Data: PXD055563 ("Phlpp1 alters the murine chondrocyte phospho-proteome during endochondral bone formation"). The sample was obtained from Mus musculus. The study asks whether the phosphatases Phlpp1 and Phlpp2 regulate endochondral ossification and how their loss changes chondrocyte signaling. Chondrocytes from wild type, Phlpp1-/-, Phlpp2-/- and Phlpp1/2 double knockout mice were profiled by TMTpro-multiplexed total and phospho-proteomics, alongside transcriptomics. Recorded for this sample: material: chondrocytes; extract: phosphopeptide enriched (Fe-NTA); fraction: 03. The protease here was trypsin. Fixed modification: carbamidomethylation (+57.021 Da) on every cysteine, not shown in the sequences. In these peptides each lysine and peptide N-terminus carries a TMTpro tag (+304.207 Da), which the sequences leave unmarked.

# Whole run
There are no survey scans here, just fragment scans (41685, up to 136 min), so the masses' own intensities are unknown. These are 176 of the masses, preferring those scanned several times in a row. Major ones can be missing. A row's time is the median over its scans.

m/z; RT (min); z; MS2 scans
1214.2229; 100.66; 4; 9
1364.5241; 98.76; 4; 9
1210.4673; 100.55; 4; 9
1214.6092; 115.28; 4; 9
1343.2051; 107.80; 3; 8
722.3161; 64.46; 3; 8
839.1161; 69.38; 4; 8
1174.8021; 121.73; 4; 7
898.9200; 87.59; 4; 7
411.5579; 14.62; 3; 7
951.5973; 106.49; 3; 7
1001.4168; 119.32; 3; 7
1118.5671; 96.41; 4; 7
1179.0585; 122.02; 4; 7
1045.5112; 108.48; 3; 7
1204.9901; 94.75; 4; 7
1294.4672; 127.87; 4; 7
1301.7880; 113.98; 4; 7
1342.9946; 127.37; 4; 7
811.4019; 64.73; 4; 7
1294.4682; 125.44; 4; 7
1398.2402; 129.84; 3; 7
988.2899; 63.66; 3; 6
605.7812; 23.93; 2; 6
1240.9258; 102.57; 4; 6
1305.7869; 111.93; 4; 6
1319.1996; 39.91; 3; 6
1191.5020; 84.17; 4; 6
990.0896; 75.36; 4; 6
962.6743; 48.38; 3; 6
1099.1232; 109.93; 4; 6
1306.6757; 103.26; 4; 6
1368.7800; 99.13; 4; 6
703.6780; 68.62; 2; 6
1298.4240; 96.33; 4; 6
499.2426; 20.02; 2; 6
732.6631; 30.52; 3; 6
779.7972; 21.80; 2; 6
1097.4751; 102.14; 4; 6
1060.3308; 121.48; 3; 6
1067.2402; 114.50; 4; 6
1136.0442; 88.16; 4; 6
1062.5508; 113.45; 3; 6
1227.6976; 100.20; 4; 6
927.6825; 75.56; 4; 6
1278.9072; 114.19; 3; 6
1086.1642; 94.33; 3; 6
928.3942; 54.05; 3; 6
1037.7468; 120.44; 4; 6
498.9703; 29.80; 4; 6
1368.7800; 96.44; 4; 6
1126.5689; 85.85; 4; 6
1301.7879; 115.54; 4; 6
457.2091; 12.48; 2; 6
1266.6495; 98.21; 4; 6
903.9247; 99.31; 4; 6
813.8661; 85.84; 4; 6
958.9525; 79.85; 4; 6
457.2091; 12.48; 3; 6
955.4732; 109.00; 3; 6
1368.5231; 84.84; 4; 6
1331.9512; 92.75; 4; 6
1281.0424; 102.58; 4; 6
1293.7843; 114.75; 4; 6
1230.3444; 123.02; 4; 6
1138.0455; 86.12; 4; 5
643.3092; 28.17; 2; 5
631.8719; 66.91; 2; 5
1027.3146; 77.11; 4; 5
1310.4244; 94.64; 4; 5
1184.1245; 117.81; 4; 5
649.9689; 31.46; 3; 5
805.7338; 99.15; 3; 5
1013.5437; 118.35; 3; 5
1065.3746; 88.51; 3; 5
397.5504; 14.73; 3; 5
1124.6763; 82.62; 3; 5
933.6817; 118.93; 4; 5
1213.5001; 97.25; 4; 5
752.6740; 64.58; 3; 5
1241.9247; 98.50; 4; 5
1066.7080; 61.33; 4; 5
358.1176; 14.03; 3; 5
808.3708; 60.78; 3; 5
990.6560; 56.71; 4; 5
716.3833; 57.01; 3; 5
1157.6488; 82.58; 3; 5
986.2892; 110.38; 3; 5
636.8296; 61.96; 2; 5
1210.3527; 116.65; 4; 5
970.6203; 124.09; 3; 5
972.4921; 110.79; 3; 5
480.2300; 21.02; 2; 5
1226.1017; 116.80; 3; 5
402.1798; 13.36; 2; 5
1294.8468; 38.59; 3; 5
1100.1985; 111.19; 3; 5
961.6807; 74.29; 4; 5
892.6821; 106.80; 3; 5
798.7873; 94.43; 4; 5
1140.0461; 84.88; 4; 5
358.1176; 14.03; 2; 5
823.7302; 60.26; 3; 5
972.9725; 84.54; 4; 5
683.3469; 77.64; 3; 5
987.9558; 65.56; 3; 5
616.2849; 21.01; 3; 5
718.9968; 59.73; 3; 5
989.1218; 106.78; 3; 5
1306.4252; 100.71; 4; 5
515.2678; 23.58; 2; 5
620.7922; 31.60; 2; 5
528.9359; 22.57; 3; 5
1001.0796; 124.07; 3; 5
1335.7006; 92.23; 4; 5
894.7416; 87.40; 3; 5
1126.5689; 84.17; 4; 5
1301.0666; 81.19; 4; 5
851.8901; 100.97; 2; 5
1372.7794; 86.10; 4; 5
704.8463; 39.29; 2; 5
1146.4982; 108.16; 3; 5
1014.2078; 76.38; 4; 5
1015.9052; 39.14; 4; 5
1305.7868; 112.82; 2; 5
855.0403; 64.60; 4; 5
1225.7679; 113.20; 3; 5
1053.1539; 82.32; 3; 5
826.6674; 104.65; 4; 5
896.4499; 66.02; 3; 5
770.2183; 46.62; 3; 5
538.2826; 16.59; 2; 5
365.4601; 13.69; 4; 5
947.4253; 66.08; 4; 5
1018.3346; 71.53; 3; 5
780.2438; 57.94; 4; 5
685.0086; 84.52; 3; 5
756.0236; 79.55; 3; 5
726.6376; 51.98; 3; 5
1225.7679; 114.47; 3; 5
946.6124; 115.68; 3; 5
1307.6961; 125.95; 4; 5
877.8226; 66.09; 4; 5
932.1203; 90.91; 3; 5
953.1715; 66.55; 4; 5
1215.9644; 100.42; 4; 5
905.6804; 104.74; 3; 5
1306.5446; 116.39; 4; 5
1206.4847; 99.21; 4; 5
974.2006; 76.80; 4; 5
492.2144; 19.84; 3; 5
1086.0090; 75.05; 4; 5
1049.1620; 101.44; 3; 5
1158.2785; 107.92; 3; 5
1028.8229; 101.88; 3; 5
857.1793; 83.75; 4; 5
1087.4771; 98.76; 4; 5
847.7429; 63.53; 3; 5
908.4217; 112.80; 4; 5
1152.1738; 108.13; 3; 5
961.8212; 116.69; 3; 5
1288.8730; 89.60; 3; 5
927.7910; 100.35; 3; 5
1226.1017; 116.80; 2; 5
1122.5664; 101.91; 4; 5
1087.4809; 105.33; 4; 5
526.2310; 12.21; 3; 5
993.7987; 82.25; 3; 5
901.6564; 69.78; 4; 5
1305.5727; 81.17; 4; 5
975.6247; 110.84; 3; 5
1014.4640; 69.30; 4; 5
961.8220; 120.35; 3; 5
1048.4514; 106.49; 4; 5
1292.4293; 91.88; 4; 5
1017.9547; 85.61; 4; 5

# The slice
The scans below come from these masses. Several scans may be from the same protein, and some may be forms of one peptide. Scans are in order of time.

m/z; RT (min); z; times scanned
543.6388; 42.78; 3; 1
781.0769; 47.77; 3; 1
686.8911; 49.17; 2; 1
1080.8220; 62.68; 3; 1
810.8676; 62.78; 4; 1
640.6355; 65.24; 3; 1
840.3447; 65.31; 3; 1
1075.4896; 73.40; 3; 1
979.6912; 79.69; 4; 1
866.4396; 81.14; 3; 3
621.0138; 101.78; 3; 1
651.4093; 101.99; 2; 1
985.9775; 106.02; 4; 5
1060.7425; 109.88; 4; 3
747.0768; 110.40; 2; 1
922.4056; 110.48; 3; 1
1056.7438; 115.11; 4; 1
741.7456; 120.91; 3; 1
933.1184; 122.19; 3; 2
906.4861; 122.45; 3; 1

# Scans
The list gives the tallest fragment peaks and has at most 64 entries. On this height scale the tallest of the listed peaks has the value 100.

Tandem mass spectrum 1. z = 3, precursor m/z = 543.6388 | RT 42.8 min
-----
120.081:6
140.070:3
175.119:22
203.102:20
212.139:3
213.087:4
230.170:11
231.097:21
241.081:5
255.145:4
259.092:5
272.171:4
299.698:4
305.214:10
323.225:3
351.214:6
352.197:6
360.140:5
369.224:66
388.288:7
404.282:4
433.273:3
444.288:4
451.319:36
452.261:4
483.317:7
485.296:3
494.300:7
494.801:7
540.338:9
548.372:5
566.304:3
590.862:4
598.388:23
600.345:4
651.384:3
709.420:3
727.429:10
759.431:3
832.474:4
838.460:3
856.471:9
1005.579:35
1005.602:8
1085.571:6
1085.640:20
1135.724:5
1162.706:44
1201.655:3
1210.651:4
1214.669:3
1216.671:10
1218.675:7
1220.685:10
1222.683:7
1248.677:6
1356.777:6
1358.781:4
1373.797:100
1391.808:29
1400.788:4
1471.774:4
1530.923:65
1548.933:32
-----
Peptide call: VKENT(+79.97)PPR (prob. 99%)
Protein: Homeodomain-interacting protein kinase 2 (Hipk2, Q9QZR5)
Fragment matches: 369.22 (y3); 1162.71 (b5-H3PO4); 175.12 (y1); 305.21 (intact tag); 540.34 (b4++); 483.32 (b3++); 352.20 (y3-NH3); 351.21 (y3-H2O); 404.28 (b1); 255.15 (y2-NH3); 272.17 (y2); 452.26 (y4-H3PO4); 566.30 (y5-H3PO4)

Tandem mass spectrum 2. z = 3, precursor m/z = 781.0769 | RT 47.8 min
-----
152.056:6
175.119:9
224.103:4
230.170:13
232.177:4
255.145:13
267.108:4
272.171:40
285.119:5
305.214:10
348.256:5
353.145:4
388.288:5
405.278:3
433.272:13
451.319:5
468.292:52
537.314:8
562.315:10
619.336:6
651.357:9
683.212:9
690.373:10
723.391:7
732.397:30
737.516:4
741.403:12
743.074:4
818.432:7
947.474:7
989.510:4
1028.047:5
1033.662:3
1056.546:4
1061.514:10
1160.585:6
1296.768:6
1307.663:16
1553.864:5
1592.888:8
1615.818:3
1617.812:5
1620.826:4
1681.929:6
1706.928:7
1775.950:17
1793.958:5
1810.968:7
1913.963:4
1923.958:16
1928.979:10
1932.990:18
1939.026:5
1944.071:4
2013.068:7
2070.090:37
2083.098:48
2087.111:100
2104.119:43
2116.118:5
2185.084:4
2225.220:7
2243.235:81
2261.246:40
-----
Peptide call: QEGAQENVKNS(+79.97)PVPR (prob. 99%)
Protein: Geminin (Gmnn, O88513)
Fragment matches: 468.29 (y4); 272.17 (y2); 1775.95 (b11-H3PO4); 433.27 (b1); 255.15 (y2-NH3); 305.21 (intact tag); 1061.51 (b7); 562.32 (b2); 690.37 (b4); 175.12 (y1); 651.36 (y6-H3PO4); 1592.89 (b9); 537.31 (y5-H3PO4); 818.43 (b5); 1706.93 (b10); 1810.97 (y14-H3PO4); 947.47 (b6); 1681.93 (y13-H3PO4); 1160.59 (b8); 619.34 (b3); 1296.77 (y9-H3PO4); 1553.86 (y11-H3PO4); 405.28 (a1)

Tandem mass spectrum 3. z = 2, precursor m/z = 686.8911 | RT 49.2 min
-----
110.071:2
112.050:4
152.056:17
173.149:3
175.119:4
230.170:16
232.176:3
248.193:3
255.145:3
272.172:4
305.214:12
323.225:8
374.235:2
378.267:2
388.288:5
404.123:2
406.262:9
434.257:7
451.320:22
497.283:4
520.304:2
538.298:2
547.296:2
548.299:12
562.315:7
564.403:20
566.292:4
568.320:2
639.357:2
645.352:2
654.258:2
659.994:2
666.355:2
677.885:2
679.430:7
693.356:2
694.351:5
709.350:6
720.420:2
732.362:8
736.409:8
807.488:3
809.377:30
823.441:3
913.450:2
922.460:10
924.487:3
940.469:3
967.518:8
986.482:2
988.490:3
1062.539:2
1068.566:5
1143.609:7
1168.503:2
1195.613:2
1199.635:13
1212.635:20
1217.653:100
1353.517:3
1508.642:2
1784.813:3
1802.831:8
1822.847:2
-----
Peptide call: TCVADAK (prob. 95%)
Protein: Rho GTPase-activating protein 45 (Arhgap45, Q3TBD2)
Fragment matches: 451.32 (y1); 305.21 (intact tag); 922.46 (b6); 406.26 (b1); 967.52 (y6); 566.29 (b2); 807.49 (y5); 538.30 (a2); 677.89 (precursor-H2O++); 378.27 (a1)

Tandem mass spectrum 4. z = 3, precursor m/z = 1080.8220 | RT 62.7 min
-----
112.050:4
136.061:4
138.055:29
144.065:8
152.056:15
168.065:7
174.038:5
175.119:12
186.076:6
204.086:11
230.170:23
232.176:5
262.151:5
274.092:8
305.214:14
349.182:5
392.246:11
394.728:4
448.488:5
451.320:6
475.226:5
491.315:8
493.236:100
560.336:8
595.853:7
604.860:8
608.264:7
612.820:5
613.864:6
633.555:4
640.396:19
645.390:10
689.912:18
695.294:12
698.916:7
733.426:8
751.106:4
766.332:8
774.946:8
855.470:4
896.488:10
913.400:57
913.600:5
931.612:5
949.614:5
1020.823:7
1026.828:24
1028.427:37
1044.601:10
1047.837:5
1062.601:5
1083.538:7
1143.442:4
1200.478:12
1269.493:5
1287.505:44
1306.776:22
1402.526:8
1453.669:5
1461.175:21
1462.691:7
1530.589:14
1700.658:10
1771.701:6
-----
Peptide call: SVS(+79.97)KESVASM(+15.99)GADSGDDFASDGSSSR (prob. 70%) or SVSKES(+79.97)VASM(+15.99)GADSGDDFASDGSSSR (prob. 20%) or SVSKESVAS(+79.97)M(+15.99)GADSGDDFASDGSSSR (prob. 5%)
Positional isomers that this scan does not fully resolve.
Protein: Golgin subfamily A member 1 (Golga1, Q9CW79)
Fragment matches, assuming the first: 493.24 (y5); 913.40 (y9); 1287.51 (y13); 1028.43 (y10); 689.91 (b8-H3PO4++); 305.21 (intact tag); 1530.59 (y16); 1200.48 (y12); 175.12 (y1); 695.29 (y7); 392.25 (b1); 1700.66 (y18-CH4SO); 766.33 (y8); 491.32 (b2); 733.43 (b9-H3PO4++); 604.86 (b6-H3PO4++); 1402.53 (y14); 560.34 (b3-H3PO4); 608.26 (y6); 1771.70 (y19-CH4SO); 262.15 (y2); 1269.49 (y13-H2O); 475.23 (y5-H2O); 349.18 (y3)

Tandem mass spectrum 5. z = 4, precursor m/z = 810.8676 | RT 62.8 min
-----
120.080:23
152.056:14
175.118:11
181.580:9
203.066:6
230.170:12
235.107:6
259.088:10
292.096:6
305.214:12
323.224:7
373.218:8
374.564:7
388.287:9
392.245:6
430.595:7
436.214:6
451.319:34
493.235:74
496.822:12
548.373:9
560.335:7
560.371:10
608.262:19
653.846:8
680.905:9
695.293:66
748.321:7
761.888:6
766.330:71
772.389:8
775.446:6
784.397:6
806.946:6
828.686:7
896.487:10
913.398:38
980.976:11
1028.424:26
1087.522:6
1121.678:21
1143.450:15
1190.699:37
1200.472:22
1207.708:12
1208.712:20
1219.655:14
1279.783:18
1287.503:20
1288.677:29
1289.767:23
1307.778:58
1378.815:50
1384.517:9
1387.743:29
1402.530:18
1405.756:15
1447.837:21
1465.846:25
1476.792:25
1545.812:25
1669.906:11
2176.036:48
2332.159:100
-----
Peptide call: SVS(+79.97)KESVASM(+15.99)GADSGDDFASDGSSSR (prob. 95%) or S(+79.97)VSKESVASM(+15.99)GADSGDDFASDGSSSR (prob. 5%)
Positional isomers that this scan does not fully resolve.
Protein: Golgin subfamily A member 1 (Golga1, Q9CW79)
Fragment matches, assuming the first: 493.24 (y5); 766.33 (y8); 695.29 (y7); 1307.78 (b7-H3PO4); 1378.82 (b8-H3PO4); 913.40 (y9); 1288.68 (b6-H2O); 1387.74 (b7-H2O); 1028.42 (y10); 1465.85 (b9-H3PO4); 1545.81 (b9-H2O); 1476.79 (b8); 120.08 (immonium F); 1200.47 (y12); 1121.68 (b5-H3PO4); 1287.50 (y13); 1208.71 (b6-H3PO4); 608.26 (y6); 1402.53 (y14); 1143.45 (y11); 1405.76 (b7); 1219.66 (b5); 496.82 (b4-H3PO4++); 305.21 (intact tag); 175.12 (y1); 1669.91 (b11-H3PO4); 1384.52 (y14-H2O); 653.85 (b6++); 560.34 (b3-H3PO4); 748.32 (y8-H2O); 436.21 (y4); 203.07 (internal DS); 806.95 (b10-H3PO4++); 392.25 (b1); 292.10 (internal SM(+15.99)G)

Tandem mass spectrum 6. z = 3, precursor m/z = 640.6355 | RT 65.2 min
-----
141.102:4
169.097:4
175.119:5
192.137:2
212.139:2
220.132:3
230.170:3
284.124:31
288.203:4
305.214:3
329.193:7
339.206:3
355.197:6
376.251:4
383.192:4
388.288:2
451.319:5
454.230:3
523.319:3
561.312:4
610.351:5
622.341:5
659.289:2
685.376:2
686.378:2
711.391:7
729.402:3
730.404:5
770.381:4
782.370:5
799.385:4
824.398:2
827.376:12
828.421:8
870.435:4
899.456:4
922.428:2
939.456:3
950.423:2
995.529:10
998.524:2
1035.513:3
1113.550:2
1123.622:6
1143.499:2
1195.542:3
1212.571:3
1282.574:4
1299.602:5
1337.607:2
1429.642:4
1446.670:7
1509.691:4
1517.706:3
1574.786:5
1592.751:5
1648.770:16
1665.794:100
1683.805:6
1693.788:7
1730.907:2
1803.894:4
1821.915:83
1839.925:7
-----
Peptide call: AFSCIS(+79.97)ACGPRPGR (prob. 90%)
Fragment matches: 329.19 (y3); 1446.67 (y13-H3PO4); 175.12 (y1); 782.37 (y7-NH3); 1299.60 (y12-H3PO4); 622.34 (y6-NH3); 610.35 (b3); 376.25 (b1); 870.44 (y8); 770.38 (b4); 305.21 (intact tag); 523.32 (b2); 939.46 (y9-H3PO4); 1212.57 (y11-H3PO4); 824.40 (b13-H3PO4++)

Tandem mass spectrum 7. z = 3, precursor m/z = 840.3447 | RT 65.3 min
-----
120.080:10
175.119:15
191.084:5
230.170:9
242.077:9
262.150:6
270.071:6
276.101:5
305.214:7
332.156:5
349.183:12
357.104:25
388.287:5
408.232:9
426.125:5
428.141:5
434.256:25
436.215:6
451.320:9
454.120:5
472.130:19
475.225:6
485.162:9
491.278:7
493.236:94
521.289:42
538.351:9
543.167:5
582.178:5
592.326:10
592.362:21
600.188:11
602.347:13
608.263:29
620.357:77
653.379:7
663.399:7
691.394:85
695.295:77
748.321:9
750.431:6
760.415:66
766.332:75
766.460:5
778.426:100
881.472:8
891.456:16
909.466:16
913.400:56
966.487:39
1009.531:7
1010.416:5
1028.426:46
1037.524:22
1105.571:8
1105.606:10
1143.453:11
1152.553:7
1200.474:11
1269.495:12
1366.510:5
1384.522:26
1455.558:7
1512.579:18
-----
Compared with scan 5, the neutral mass is about 721.43 Da lighter. Recurring here: that scan's y5, y6, y7, y8, y9, y10, y11 and y12.
Peptide call: ESVASMGADS(+79.97)GDDFASDGSSSR (prob. 99%)
Protein: Golgin subfamily A member 1 (Golga1, Q9CW79)
Fragment matches: 778.43 (b5); 493.24 (y5); 691.39 (b4); 620.36 (b3); 695.30 (y7); 766.33 (y8); 760.42 (b5-H2O); 913.40 (y9); 1028.43 (y10); 521.29 (b2); 966.49 (b7); 608.26 (y6); 1384.52 (y14-H3PO4); 434.26 (b1); 1037.52 (b8); 592.36 (a3); 1512.58 (y16-H3PO4); 891.46 (b6-H2O); 909.47 (b6); 175.12 (y1); 602.35 (b3-H2O); 349.18 (y3); 1269.50 (y13-H3PO4); 1200.47 (y12); 1143.45 (y11); 120.08 (immonium F); 748.32 (y8-H2O); 881.47 (a6); 305.21 (intact tag); 1455.56 (y15-H3PO4); 1152.55 (b9); 663.40 (a4); 1009.53 (a8); 475.23 (y5-H2O); 750.43 (a5); 262.15 (y2); 436.22 (y4); 1010.42 (y10-H2O); 332.16 (y3-NH3); 276.10 (internal SMG)

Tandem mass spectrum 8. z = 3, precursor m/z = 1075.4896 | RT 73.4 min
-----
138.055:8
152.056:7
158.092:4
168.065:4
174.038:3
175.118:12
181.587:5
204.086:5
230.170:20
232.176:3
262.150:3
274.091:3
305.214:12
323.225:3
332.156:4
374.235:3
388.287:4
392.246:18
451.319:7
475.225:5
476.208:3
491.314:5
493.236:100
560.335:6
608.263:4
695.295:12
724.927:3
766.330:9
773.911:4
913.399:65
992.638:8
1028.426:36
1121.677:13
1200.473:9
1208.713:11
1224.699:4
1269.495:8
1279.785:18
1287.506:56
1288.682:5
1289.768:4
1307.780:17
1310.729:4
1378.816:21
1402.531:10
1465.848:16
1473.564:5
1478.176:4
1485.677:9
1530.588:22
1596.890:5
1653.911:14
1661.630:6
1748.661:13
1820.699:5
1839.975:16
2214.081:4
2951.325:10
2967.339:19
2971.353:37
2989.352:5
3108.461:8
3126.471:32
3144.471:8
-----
Against scan 5, the neutral mass is about 15.99 Da lighter. The peaks in common include that scan's y6, y7, y8, y9, y10, y12, y13 and y14.
Peptide call: SVS(+79.97)KESVASMGADSGDDFASDGSSSR (prob. 95%)
Protein: Golgin subfamily A member 1 (Golga1, Q9CW79)
Fragment matches: 493.24 (y5); 913.40 (y9); 1287.51 (y13); 1028.43 (y10); 1530.59 (y16); 1378.82 (b8-H3PO4); 392.25 (b1); 1307.78 (b7-H3PO4); 1839.98 (b13-H3PO4); 1465.85 (b9-H3PO4); 1653.91 (b11-H3PO4); 1121.68 (b5-H3PO4); 1748.66 (y18); 305.21 (intact tag); 175.12 (y1); 695.30 (y7); 1208.71 (b6-H3PO4); 1402.53 (y14); 1200.47 (y12); 766.33 (y8); 1269.50 (y13-H2O); 992.64 (b4-H3PO4); 560.34 (b3-H3PO4); 1661.63 (y17); 491.31 (b2); 1288.68 (b6-H2O); 1596.89 (b10-H3PO4); 1473.56 (y15); 475.23 (y5-H2O); 608.26 (y6); 332.16 (y3-NH3); 2214.08 (b17-H3PO4); 158.09 (y1-NH3); 476.21 (y5-NH3); 262.15 (y2)

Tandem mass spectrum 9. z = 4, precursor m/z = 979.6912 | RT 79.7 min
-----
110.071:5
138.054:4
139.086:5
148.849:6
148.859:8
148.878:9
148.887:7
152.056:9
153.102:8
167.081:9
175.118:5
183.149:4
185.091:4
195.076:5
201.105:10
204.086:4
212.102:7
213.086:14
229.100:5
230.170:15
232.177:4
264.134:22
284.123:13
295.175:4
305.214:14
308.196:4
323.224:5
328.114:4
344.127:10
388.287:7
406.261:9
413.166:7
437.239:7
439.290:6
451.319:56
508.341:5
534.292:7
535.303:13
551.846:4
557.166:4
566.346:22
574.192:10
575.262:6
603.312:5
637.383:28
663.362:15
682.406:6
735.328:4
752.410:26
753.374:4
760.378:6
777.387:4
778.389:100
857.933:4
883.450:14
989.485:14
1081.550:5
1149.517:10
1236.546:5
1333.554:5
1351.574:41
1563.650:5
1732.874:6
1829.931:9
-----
Peptide call: TEQDPNCSDPDAEGVS(+79.97)PPPIESQTPMDADK (prob. 95%)
Protein: Homeobox protein PKNOX1 (Pknox1, O70477)
Fragment matches: 778.39 (b4); 451.32 (y1); 1351.57 (b9); 637.38 (y3); 752.41 (y4); 566.35 (y2); 663.36 (b3); 305.21 (intact tag); 213.09 (internal DP); 989.49 (b6); 883.45 (y5); 535.30 (b2); 284.12 (internal PDA); 344.13 (internal PMD); 1149.52 (b7); 574.19 (internal PNCSD); 201.11 (internal PM-CO); 1829.93 (y14); 406.26 (b1); 437.24 (internal PPIE); 534.29 (internal PPPIE); 413.17 (internal PDAE); 212.10 (internal PN); 760.38 (b4-H2O); 1732.87 (y13); 1081.55 (y7); 1333.55 (b9-H2O); 229.10 (internal PM); 1563.65 (b11); 1236.55 (b8); 328.11 (internal DPD); 308.20 (internal PPI); 857.93 (y13-H2O++); 185.09 (internal DP-CO)

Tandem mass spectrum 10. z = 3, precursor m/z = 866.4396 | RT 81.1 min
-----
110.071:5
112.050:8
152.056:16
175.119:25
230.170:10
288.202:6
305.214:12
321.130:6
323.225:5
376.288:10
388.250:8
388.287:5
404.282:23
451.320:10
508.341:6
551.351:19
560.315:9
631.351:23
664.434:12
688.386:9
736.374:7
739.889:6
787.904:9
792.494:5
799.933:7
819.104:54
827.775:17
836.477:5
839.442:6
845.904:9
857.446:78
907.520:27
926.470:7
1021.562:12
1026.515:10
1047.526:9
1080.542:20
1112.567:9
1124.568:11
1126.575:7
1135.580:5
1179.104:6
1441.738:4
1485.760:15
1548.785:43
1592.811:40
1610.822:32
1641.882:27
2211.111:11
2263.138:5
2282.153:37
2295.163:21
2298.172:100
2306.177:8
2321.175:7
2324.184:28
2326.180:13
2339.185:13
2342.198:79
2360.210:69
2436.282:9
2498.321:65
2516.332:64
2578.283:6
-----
Peptide call: VFLQDNPTRPTS(+79.97)PEAGNTLR (prob. 98%)
Protein: Anaphase-promoting complex subunit 2 (Anapc2, Q8BZQ7)
Fragment matches: 857.45 (y8); 1592.81 (y15-H3PO4); 907.52 (b5); 175.12 (y1); 404.28 (b1); 631.35 (y6); 551.35 (b2); 1021.56 (b6); 664.43 (b3); 305.21 (intact tag); 1124.57 (y11-H3PO4); 376.29 (a1); 688.39 (b9++); 560.32 (y5); 845.90 (y15++); 926.47 (y9-H3PO4); 839.44 (y8-H2O); 739.89 (y14-H3PO4++); 288.20 (y2); 792.49 (b4)

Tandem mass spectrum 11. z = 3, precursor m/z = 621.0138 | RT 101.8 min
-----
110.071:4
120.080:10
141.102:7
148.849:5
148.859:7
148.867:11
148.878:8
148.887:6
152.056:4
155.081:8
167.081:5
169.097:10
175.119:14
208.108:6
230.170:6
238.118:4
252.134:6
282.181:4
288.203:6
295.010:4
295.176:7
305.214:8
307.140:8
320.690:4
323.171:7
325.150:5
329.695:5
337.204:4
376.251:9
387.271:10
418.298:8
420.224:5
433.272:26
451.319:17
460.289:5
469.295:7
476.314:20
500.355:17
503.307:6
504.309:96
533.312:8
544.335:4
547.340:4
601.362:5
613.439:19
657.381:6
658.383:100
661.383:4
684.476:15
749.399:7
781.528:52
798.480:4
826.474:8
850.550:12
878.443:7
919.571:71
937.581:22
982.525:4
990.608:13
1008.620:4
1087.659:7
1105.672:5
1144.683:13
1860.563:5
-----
Peptide call: AGAPGPASS(+79.97)PALLVLR (prob. 98%)
Protein: E3 ubiquitin-protein ligase RNF169 (Rnf169, E9Q7F2)
Fragment matches: 658.38 (b5); 504.31 (b3); 781.53 (y7); 433.27 (b2); 937.58 (y9-H3PO4); 476.31 (a3); 613.44 (y5); 500.36 (y4); 684.48 (y6); 175.12 (y1); 850.55 (y8-H3PO4); 387.27 (y3); 169.10 (internal AP); 376.25 (b1); 155.08 (internal PG); 305.21 (intact tag); 826.47 (b7); 141.10 (internal AP-CO); 323.17 (internal APGP); 469.30 (y9-H3PO4++); 252.13 (internal PGP); 288.20 (y2); 601.36 (b4); 1105.67 (y11-H3PO4); 1008.62 (y10-H3PO4); 282.18 (internal PAL); 798.48 (a7); 982.53 (b9-H3PO4)

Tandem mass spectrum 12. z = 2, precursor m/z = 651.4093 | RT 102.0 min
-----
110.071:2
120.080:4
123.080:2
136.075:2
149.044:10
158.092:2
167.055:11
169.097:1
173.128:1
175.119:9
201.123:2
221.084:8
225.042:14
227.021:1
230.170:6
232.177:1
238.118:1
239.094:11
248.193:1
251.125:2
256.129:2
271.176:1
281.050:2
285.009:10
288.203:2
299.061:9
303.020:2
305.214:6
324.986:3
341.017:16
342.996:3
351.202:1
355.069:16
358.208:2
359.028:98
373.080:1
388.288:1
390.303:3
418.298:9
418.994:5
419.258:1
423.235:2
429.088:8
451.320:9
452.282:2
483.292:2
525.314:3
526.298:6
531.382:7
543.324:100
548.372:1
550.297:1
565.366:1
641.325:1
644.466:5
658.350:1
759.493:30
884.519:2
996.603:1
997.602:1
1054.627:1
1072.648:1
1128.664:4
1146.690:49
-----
Peptide call: LLIDPASLR (prob. 99%)
Protein: Isoleucine--tRNA ligase, cytoplasmic (Iars1, Q8BU30)
Fragment matches: 543.32 (y5); 759.49 (b4); 418.30 (b1); 175.12 (y1); 531.38 (b2); 305.21 (intact tag); 526.30 (y5-NH3); 644.47 (b3); 525.31 (y5-H2O); 390.30 (a1); 884.52 (y8); 256.13 (internal PAS); 358.21 (y3-NH3); 158.09 (y1-NH3); 288.20 (y2); 271.18 (y2-NH3); 997.60 (b7-H2O M+1); 996.60 (b7-H2O); 238.12 (internal PAS-H2O); 658.35 (y6); 641.33 (y6-NH3)

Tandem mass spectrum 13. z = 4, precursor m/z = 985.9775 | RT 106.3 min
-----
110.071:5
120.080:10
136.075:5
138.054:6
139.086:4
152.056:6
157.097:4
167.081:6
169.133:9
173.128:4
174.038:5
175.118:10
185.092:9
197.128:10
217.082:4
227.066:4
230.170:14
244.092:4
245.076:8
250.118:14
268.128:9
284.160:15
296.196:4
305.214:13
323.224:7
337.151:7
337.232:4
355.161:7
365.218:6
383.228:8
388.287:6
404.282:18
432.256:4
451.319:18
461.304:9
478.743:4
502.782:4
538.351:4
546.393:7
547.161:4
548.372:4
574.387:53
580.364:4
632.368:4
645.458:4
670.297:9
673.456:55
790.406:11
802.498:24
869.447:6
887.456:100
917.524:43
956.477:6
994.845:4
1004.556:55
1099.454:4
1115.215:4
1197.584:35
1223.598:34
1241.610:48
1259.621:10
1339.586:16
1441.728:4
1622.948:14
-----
Peptide call: VGLVEDSPSTAGDGDDSPVVSLTVPSTS(+79.97)PPSSSGLSR (prob. 90%)
Protein: Phosphofurin acidic cluster sorting protein 1 (Pacs1, Q8K212)
Fragment matches: 887.46 (y9); 673.46 (b4); 1004.56 (b7); 574.39 (b3); 1241.61 (y13-H3PO4); 917.52 (b6); 802.50 (b5); 404.28 (b1); 1339.59 (y13); 284.16 (internal SPV); 305.21 (intact tag); 790.41 (y8); 197.13 (internal PV); 175.12 (y1); 670.30 (y13++); 461.30 (b2); 169.13 (internal PV-CO); 185.09 (internal SP); 245.08 (internal ED); 383.23 (internal SPVV); 546.39 (a3); 167.08 (internal SP-H2O); 956.48 (y10-H3PO4); 869.45 (y9-H2O); 1441.73 (y15-H3PO4); 296.20 (internal PVV); 244.09 (internal AGD); 432.26 (y4); 227.07 (internal ED-H2O); 478.74 (y10-H3PO4++); 157.10 (internal SP-CO); 217.08 (internal ED-CO); 645.46 (a4)

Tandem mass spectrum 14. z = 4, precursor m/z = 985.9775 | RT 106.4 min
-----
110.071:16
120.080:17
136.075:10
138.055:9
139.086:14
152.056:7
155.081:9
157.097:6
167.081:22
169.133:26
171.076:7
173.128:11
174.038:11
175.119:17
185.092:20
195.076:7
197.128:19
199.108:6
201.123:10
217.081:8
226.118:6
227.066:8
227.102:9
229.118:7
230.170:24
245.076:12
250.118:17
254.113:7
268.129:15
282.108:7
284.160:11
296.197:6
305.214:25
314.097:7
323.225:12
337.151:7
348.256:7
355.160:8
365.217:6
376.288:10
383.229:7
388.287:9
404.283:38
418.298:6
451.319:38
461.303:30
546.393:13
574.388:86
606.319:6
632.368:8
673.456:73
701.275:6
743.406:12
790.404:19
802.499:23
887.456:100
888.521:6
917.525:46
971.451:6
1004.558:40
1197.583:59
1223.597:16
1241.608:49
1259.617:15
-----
Peptide call: VGLVEDSPSTAGDGDDS(+79.97)PVVSLTVPSTSPPSSSGLSR (prob. 25%) or VGLVEDSPSTAGDGDDSPVVSLTVPSTS(+79.97)PPSSSGLSR (prob. 25%) or VGLVEDSPS(+79.97)TAGDGDDSPVVSLTVPSTSPPSSSGLSR (prob. 10%) or VGLVEDSPSTAGDGDDSPVVSLTVPS(+79.97)TSPPSSSGLSR (prob. 10%)
Positional isomers that this scan does not fully resolve.
Protein: Phosphofurin acidic cluster sorting protein 1 (Pacs1, Q8K212), if the peptide is right
Fragment matches, assuming the first: 887.46 (y9); 574.39 (b3); 673.46 (b4); 1241.61 (y13-H2O); 917.53 (b6); 1004.56 (b7); 404.28 (b1); 461.30 (b2); 169.13 (internal PV-CO); 305.21 (intact tag); 802.50 (b5); 167.08 (internal SP-H2O); 185.09 (internal SP); 197.13 (internal PV); 790.40 (y8); 175.12 (y1); 1259.62 (y13); 546.39 (a3); 245.08 (internal ED); 284.16 (internal VPS); 173.13 (internal SL-CO); 376.29 (a1); 201.12 (internal SL); 227.07 (internal ED-H2O); 217.08 (internal ED-CO); 229.12 (internal VE); 383.23 (internal PVVS); 606.32 (y6); 296.20 (internal PVV); 157.10 (internal SP-CO)

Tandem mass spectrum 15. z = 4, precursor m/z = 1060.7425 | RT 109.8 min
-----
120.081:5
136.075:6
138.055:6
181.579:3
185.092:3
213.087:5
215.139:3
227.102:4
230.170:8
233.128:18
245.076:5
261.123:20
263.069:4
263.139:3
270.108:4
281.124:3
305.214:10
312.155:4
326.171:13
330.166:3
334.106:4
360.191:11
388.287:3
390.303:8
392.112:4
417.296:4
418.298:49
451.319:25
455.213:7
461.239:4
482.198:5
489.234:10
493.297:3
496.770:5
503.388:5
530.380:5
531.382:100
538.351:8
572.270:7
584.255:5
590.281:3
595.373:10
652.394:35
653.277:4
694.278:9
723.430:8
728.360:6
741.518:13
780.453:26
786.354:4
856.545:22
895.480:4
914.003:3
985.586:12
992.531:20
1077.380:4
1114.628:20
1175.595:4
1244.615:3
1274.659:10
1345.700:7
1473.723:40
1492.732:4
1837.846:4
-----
Peptide call: LIPLDEECAM(+15.99)DETPYVETLEPGGSGGS(+79.97)PDGAGGSK (prob. 85%) or LIPLDEECAM(+15.99)DETPYVETLEPGGS(+79.97)GGSPDGAGGSK (prob. 15%)
Positional isomers that this scan does not fully resolve.
Protein: Serine/threonine-protein phosphatase 1 regulatory subunit 10 (Ppp1r10, Q80W00)
Fragment matches, assuming the first: 531.38 (b2); 418.30 (b1); 1473.72 (y15-H3PO4); 652.39 (y4); 780.45 (y6); 451.32 (y1); 856.55 (b5); 261.12 (internal PY); 992.53 (y8); 1114.63 (b7); 233.13 (internal PY-CO); 741.52 (b4); 326.17 (internal PLD); 985.59 (b6); 360.19 (internal PYV); 489.23 (internal PYVE); 305.21 (intact tag); 1274.66 (b8); 595.37 (y3); 538.35 (y2); 390.30 (a1); 723.43 (y5); 1345.70 (b9); 455.21 (internal PLDE); 136.08 (immonium Y); 503.39 (a2); 213.09 (internal PD); 584.26 (internal PLDEE); 245.08 (internal DE); 496.77 (y8++); 895.48 (y7); 263.07 (internal M(+15.99)D); 461.24 (internal TPYV); 1492.73 (b10); 786.35 (y15++); 270.11 (internal PDG); 334.11 (internal AM(+15.99)D); 1175.60 (y11-H3PO4); 312.16 (internal VET-H2O); 392.11 (internal M(+15.99)DE); 1837.85 (b13); 227.10 (internal EP); 215.14 (internal TL); 263.14 (internal YV); 330.17 (internal VET); 185.09 (internal PD-CO); 590.28 (internal PYVET)

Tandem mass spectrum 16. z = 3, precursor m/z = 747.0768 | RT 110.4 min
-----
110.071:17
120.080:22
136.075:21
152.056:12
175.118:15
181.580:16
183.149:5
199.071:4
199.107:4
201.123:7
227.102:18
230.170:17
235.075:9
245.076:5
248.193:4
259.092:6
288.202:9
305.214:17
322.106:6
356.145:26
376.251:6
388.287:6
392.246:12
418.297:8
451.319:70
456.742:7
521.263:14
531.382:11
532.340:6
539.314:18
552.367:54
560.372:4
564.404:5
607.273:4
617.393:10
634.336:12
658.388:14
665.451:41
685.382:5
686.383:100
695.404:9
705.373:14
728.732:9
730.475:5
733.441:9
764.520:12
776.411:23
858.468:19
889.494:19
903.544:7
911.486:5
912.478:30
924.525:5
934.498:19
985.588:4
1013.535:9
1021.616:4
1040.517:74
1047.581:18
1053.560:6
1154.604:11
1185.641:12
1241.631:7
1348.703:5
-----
Peptide call: SFFPEEISSM(+15.99)VLTK (prob. 98%)
Protein: Heat shock 70 kDa protein 1A (Hspa1a, Q61696) (or a close relative)
Fragment matches: 686.38 (b3); 451.32 (y1); 552.37 (y2); 665.45 (y3); 912.48 (b5); 356.15 (internal PEE); 120.08 (immonium F); 539.31 (b2); 305.21 (intact tag); 658.39 (a3); 764.52 (y4); 392.25 (b1); 1154.60 (b7); 1241.63 (b8); 322.11 (internal SSM(+15.99)); 1021.62 (y7-CH4SO)

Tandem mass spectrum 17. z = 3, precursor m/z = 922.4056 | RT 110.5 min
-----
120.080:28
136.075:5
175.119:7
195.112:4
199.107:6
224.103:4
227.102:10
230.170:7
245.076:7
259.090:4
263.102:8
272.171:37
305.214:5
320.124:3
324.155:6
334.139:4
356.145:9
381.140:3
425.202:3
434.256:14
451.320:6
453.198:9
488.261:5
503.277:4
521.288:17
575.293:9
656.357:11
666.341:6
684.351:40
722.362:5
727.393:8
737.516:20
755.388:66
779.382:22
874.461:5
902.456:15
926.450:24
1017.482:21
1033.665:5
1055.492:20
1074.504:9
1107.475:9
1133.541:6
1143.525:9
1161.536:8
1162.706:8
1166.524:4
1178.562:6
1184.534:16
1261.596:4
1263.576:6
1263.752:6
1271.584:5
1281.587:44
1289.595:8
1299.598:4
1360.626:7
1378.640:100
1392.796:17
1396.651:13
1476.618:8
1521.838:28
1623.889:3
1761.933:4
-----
Peptide call: ESYAFDGSQPPEEFGFSFS(+79.97)PR (prob. 98%)
Protein: HCLS1-associated protein X-1 (Hax1, O35387)
Fragment matches: 1378.64 (y12-H3PO4); 755.39 (b4); 1281.59 (y11-H3PO4); 684.35 (b3); 272.17 (y2); 120.08 (immonium F); 926.45 (y8-H3PO4); 779.38 (y7-H3PO4); 1017.48 (b6); 1055.49 (y9-H3PO4); 521.29 (b2); 1184.53 (y10-H3PO4); 902.46 (b5); 434.26 (b1); 656.36 (a3); 227.10 (internal PE); 575.29 (y5-H3PO4); 1074.50 (b7); 453.20 (internal PPEE); 356.15 (internal PEE); 1143.53 (b8-H2O); 1161.54 (b8); 1476.62 (y12); 1289.60 (b9); 263.10 (internal FD); 727.39 (a4); 175.12 (y1); 666.34 (b3-H2O); 199.11 (internal PE-CO); 1133.54 (a8); 324.16 (internal PPE); 1271.58 (b9-H2O); 305.21 (intact tag); 136.08 (immonium Y); 488.26 (y4-H3PO4); 722.36 (y6-H3PO4); 874.46 (a5); 259.09 (internal EE); 503.28 (b2-H2O); 1261.60 (a9); 195.11 (internal PP); 334.14 (internal AFD); 320.12 (internal FDG)

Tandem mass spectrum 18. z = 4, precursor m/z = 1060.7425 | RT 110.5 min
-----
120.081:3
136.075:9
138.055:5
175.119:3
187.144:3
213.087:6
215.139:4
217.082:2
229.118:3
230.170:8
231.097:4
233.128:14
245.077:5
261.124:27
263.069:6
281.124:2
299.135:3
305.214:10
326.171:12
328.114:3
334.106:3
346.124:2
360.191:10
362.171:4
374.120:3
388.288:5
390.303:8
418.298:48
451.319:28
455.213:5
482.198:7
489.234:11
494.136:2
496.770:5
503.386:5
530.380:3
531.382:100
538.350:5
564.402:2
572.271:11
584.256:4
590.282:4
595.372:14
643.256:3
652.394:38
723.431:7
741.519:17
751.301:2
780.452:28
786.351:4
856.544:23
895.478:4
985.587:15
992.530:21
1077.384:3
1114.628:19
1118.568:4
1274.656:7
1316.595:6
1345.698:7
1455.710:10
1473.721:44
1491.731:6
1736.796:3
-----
The same precursor as scan 15. Recurring here: scan 15's y3, y4, y5, y6, y7, y8, y8++ and y15++.
Peptide call: LIPLDEECAM(+15.99)DETPYVETLEPGGSGGS(+79.97)PDGAGGSK (prob. 85%) or LIPLDEECAM(+15.99)DETPYVETLEPGGS(+79.97)GGSPDGAGGSK (prob. 10%)
Positional isomers that this scan does not fully resolve.
Protein: Serine/threonine-protein phosphatase 1 regulatory subunit 10 (Ppp1r10, Q80W00)
Fragment matches, assuming the first: 531.38 (b2); 418.30 (b1); 1473.72 (y15-H3PO4); 652.39 (y4); 780.45 (y6); 451.32 (y1); 261.12 (internal PY); 856.54 (b5); 992.53 (y8); 1114.63 (b7); 741.52 (b4); 985.59 (b6); 233.13 (internal PY-CO); 595.37 (y3); 326.17 (internal PLD); 489.23 (internal PYVE); 305.21 (intact tag); 360.19 (internal PYV); 136.08 (immonium Y); 390.30 (a1); 1274.66 (b8); 723.43 (y5); 1345.70 (b9); 263.07 (internal M(+15.99)D); 213.09 (internal PD); 245.08 (internal DE); 496.77 (y8++); 455.21 (internal PLDE); 538.35 (y2); 503.39 (a2); 231.10 (internal ET); 786.35 (y15++); 584.26 (internal PLDEE); 362.17 (internal TPY); 895.48 (y7); 590.28 (internal PYVET); 215.14 (internal TL); 1118.57 (y10-H3PO4); 187.14 (internal TL-CO); 328.11 (internal DET-H2O); 334.11 (internal AM(+15.99)D); 299.14 (internal PGGS); 374.12 (internal DEE); 229.12 (internal LD); 1736.80 (b12); 217.08 (internal DE-CO); 494.14 (internal CAM(+15.99)D); 346.12 (internal DET)

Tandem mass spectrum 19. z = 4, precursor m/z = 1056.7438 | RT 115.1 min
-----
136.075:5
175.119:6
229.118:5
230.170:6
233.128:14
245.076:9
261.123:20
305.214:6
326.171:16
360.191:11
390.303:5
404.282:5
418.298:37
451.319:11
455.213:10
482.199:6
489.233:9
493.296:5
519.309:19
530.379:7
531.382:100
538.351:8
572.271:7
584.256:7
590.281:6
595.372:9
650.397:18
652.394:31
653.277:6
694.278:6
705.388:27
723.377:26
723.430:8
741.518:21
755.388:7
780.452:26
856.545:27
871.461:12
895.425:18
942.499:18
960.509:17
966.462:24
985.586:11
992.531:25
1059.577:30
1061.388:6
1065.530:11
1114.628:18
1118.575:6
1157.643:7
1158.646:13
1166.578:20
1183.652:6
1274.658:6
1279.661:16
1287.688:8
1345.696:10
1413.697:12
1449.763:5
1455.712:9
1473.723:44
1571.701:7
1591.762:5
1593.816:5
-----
Against scan 15, this peptide measures about 15.99 Da lighter. The peaks in common include scan 15's b9, y1, y2, y3, y4, y5, y6 and y8.
Peptide call: LIPLDEECAMDETPYVETLEPGGSGGS(+79.97)PDGAGGSK (prob. 95%)
Protein: Serine/threonine-protein phosphatase 1 regulatory subunit 10 (Ppp1r10, Q80W00)
Fragment matches: 531.38 (b2); 1473.72 (y15-H3PO4); 418.30 (b1); 652.39 (y4); 856.55 (b5); 780.45 (y6); 992.53 (y8); 741.52 (b4); 261.12 (internal PY); 1114.63 (b7); 326.17 (internal PLD); 233.13 (internal PY-CO); 360.19 (internal PYV); 451.32 (y1); 985.59 (b6); 455.21 (internal PLDE); 1345.70 (b9); 489.23 (internal PYVE); 595.37 (y3); 245.08 (internal DE); 538.35 (y2); 723.43 (y5); 1571.70 (y15); 584.26 (internal PLDEE); 590.28 (internal PYVET); 1274.66 (b8); 1118.58 (y10-H3PO4); 305.21 (intact tag); 1591.76 (b11); 390.30 (a1); 136.08 (immonium Y); 229.12 (internal LD)

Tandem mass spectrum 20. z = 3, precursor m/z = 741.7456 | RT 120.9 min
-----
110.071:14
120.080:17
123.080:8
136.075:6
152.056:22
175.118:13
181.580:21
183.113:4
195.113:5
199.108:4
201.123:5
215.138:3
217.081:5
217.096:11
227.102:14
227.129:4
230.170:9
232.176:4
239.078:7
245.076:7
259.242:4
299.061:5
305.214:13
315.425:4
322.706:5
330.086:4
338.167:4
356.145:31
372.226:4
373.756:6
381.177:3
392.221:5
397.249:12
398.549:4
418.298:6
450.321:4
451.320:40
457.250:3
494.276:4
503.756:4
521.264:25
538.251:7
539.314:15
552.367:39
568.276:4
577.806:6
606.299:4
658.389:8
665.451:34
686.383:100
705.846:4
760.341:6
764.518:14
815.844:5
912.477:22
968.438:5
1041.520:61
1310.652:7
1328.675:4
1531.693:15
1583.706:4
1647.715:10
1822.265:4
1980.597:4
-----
Compared with scan 16, this peptide measures about 15.99 Da lighter. The peaks in common include scan 16's b2, b3, b5, y1, y2, y3 and y4.
Peptide call: SFFPEEISSMVLTK (prob. 95%)
Protein: Heat shock 70 kDa protein 1A (Hspa1a, Q61696) (or a close relative)
Fragment matches: 686.38 (b3); 1041.52 (b6); 451.32 (y1); 552.37 (y2); 665.45 (y3); 356.15 (internal PEE); 912.48 (b5); 120.08 (immonium F); 539.31 (b2); 227.10 (internal PE); 764.52 (y4); 305.21 (intact tag); 658.39 (a3); 1310.65 (b9-H2O); 373.76 (y4-H2O++); 201.12 (internal IS); 183.11 (internal IS-H2O); 1328.68 (b9); 199.11 (internal PE-CO); 215.14 (internal LT)

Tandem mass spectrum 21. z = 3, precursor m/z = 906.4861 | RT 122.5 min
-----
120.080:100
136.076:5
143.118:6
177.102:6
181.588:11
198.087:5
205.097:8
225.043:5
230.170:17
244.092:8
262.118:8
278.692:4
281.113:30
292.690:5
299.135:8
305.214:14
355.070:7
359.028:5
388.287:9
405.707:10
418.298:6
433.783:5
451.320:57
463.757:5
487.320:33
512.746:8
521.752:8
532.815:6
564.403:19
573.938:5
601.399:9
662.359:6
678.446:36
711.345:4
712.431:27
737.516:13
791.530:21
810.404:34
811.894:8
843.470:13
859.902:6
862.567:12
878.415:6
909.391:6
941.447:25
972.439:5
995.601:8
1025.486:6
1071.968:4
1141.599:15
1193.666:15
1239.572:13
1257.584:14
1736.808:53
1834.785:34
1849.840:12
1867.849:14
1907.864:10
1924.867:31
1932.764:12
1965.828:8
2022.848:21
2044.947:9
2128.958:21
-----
Peptide call: LS(+79.97)PQMTQSLLENEALNLK (prob. 99%)
Protein: Netrin receptor UNC5C (Unc5c, O08747)
Fragment matches: 451.32 (y1); 678.45 (y3); 810.40 (b4); 487.32 (b2-H3PO4); 712.43 (b4-H3PO4); 941.45 (b5); 791.53 (y4); 564.40 (y2); 1257.58 (b8); 305.21 (intact tag); 1239.57 (b8-H2O); 843.47 (b5-H3PO4); 862.57 (y5); 418.30 (b1)

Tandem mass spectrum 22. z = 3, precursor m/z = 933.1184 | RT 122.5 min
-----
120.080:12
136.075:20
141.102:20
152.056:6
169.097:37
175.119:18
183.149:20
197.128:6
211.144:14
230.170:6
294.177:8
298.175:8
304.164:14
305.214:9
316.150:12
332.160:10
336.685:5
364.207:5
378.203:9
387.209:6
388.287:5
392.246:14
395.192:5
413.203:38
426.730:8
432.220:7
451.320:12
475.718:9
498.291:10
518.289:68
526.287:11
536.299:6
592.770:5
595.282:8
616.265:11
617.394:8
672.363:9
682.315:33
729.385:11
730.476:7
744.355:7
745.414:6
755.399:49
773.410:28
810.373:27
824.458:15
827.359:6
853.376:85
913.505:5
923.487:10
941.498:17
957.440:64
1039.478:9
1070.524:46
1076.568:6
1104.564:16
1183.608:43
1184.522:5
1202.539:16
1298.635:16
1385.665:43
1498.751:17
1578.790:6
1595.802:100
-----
Peptide call: SGS(+79.97)PGTPAYPLSDLLFQSYQER (prob. 98%)
Protein: Coiled-coil domain-containing protein 97 (Ccdc97, Q9DBT3)
Fragment matches: 1595.80 (y13); 853.38 (b6-H2O); 518.29 (b3-H3PO4); 957.44 (y7); 1070.52 (y8); 1385.67 (y11); 1183.61 (y9); 413.20 (internal PLSD); 169.10 (internal PA); 682.32 (y5); 773.41 (b6-H3PO4); 810.37 (y6); 141.10 (internal PA-CO); 183.15 (internal PL-CO); 136.08 (immonium Y); 175.12 (y1); 941.50 (b8-H3PO4); 1498.75 (y12); 1104.56 (b9-H3PO4); 1202.54 (b9); 1298.64 (y10); 211.14 (internal PL); 304.16 (y2); 392.25 (b1); 316.15 (internal LSD); 120.08 (immonium F); 526.29 (internal PLSDL); 616.27 (b3); 332.16 (internal PAY); 1039.48 (b8); 305.21 (intact tag); 672.36 (b5-H3PO4); 298.18 (internal PLS); 595.28 (y4); 432.22 (y3); 1578.79 (y13-NH3); 1184.52 (b9-H2O)

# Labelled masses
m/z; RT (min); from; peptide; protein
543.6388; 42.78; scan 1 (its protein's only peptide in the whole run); VKENT(+79.97)PPR; Hipk2 (rests on one peptide)
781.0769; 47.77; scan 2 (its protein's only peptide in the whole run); QEGAQENVKNS(+79.97)PVPR; Gmnn (rests on one peptide)
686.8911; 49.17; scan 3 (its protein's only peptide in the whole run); TCVADAK; Arhgap45 (rests on one peptide)
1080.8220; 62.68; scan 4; SVS(+79.97)KESVASM(+15.99)GADSGDDFASDGSSSR (site uncertain); Golga1
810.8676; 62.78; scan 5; SVS(+79.97)KESVASM(+15.99)GADSGDDFASDGSSSR (site uncertain); Golga1
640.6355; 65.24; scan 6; AFSCIS(+79.97)ACGPRPGR; -
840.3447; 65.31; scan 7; ESVASMGADS(+79.97)GDDFASDGSSSR; Golga1
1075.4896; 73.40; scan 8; SVS(+79.97)KESVASMGADSGDDFASDGSSSR; Golga1
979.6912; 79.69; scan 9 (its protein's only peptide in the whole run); TEQDPNCSDPDAEGVS(+79.97)PPPIESQTPMDADK; Pknox1 (rests on one peptide)
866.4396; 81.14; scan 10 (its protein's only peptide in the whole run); VFLQDNPTRPTS(+79.97)PEAGNTLR; Anapc2 (rests on one peptide)
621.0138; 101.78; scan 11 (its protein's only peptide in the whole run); AGAPGPASS(+79.97)PALLVLR; Rnf169 (rests on one peptide)
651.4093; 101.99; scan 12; LLIDPASLR; Iars1
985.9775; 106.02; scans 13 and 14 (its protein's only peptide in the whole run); VGLVEDSPSTAGDGDDSPVVSLTVPSTS(+79.97)PPSSSGLSR; Pacs1 (rests on one peptide)
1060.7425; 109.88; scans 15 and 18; LIPLDEECAM(+15.99)DETPYVETLEPGGSGGS(+79.97)PDGAGGSK (site uncertain); Ppp1r10
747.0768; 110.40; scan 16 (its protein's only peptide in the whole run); SFFPEEISSM(+15.99)VLTK; Hspa1a (or a close relative) (rests on one peptide)
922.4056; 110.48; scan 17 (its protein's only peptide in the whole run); ESYAFDGSQPPEEFGFSFS(+79.97)PR; Hax1 (rests on one peptide)
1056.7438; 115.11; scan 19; LIPLDEECAMDETPYVETLEPGGSGGS(+79.97)PDGAGGSK; Ppp1r10
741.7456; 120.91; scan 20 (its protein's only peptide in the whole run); SFFPEEISSMVLTK; Hspa1a (or a close relative) (rests on one peptide)
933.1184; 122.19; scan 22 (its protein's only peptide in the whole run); SGS(+79.97)PGTPAYPLSDLLFQSYQER; Ccdc97 (rests on one peptide)
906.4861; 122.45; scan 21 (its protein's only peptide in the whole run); LS(+79.97)PQMTQSLLENEALNLK; Unc5c (rests on one peptide)

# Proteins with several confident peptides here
- Scans 4, 5, 7 and 8: 2 peptides of Golgin subfamily A member 1 (Golga1, Q9CW79). These scans cover residues 28-53 of its 758 residues.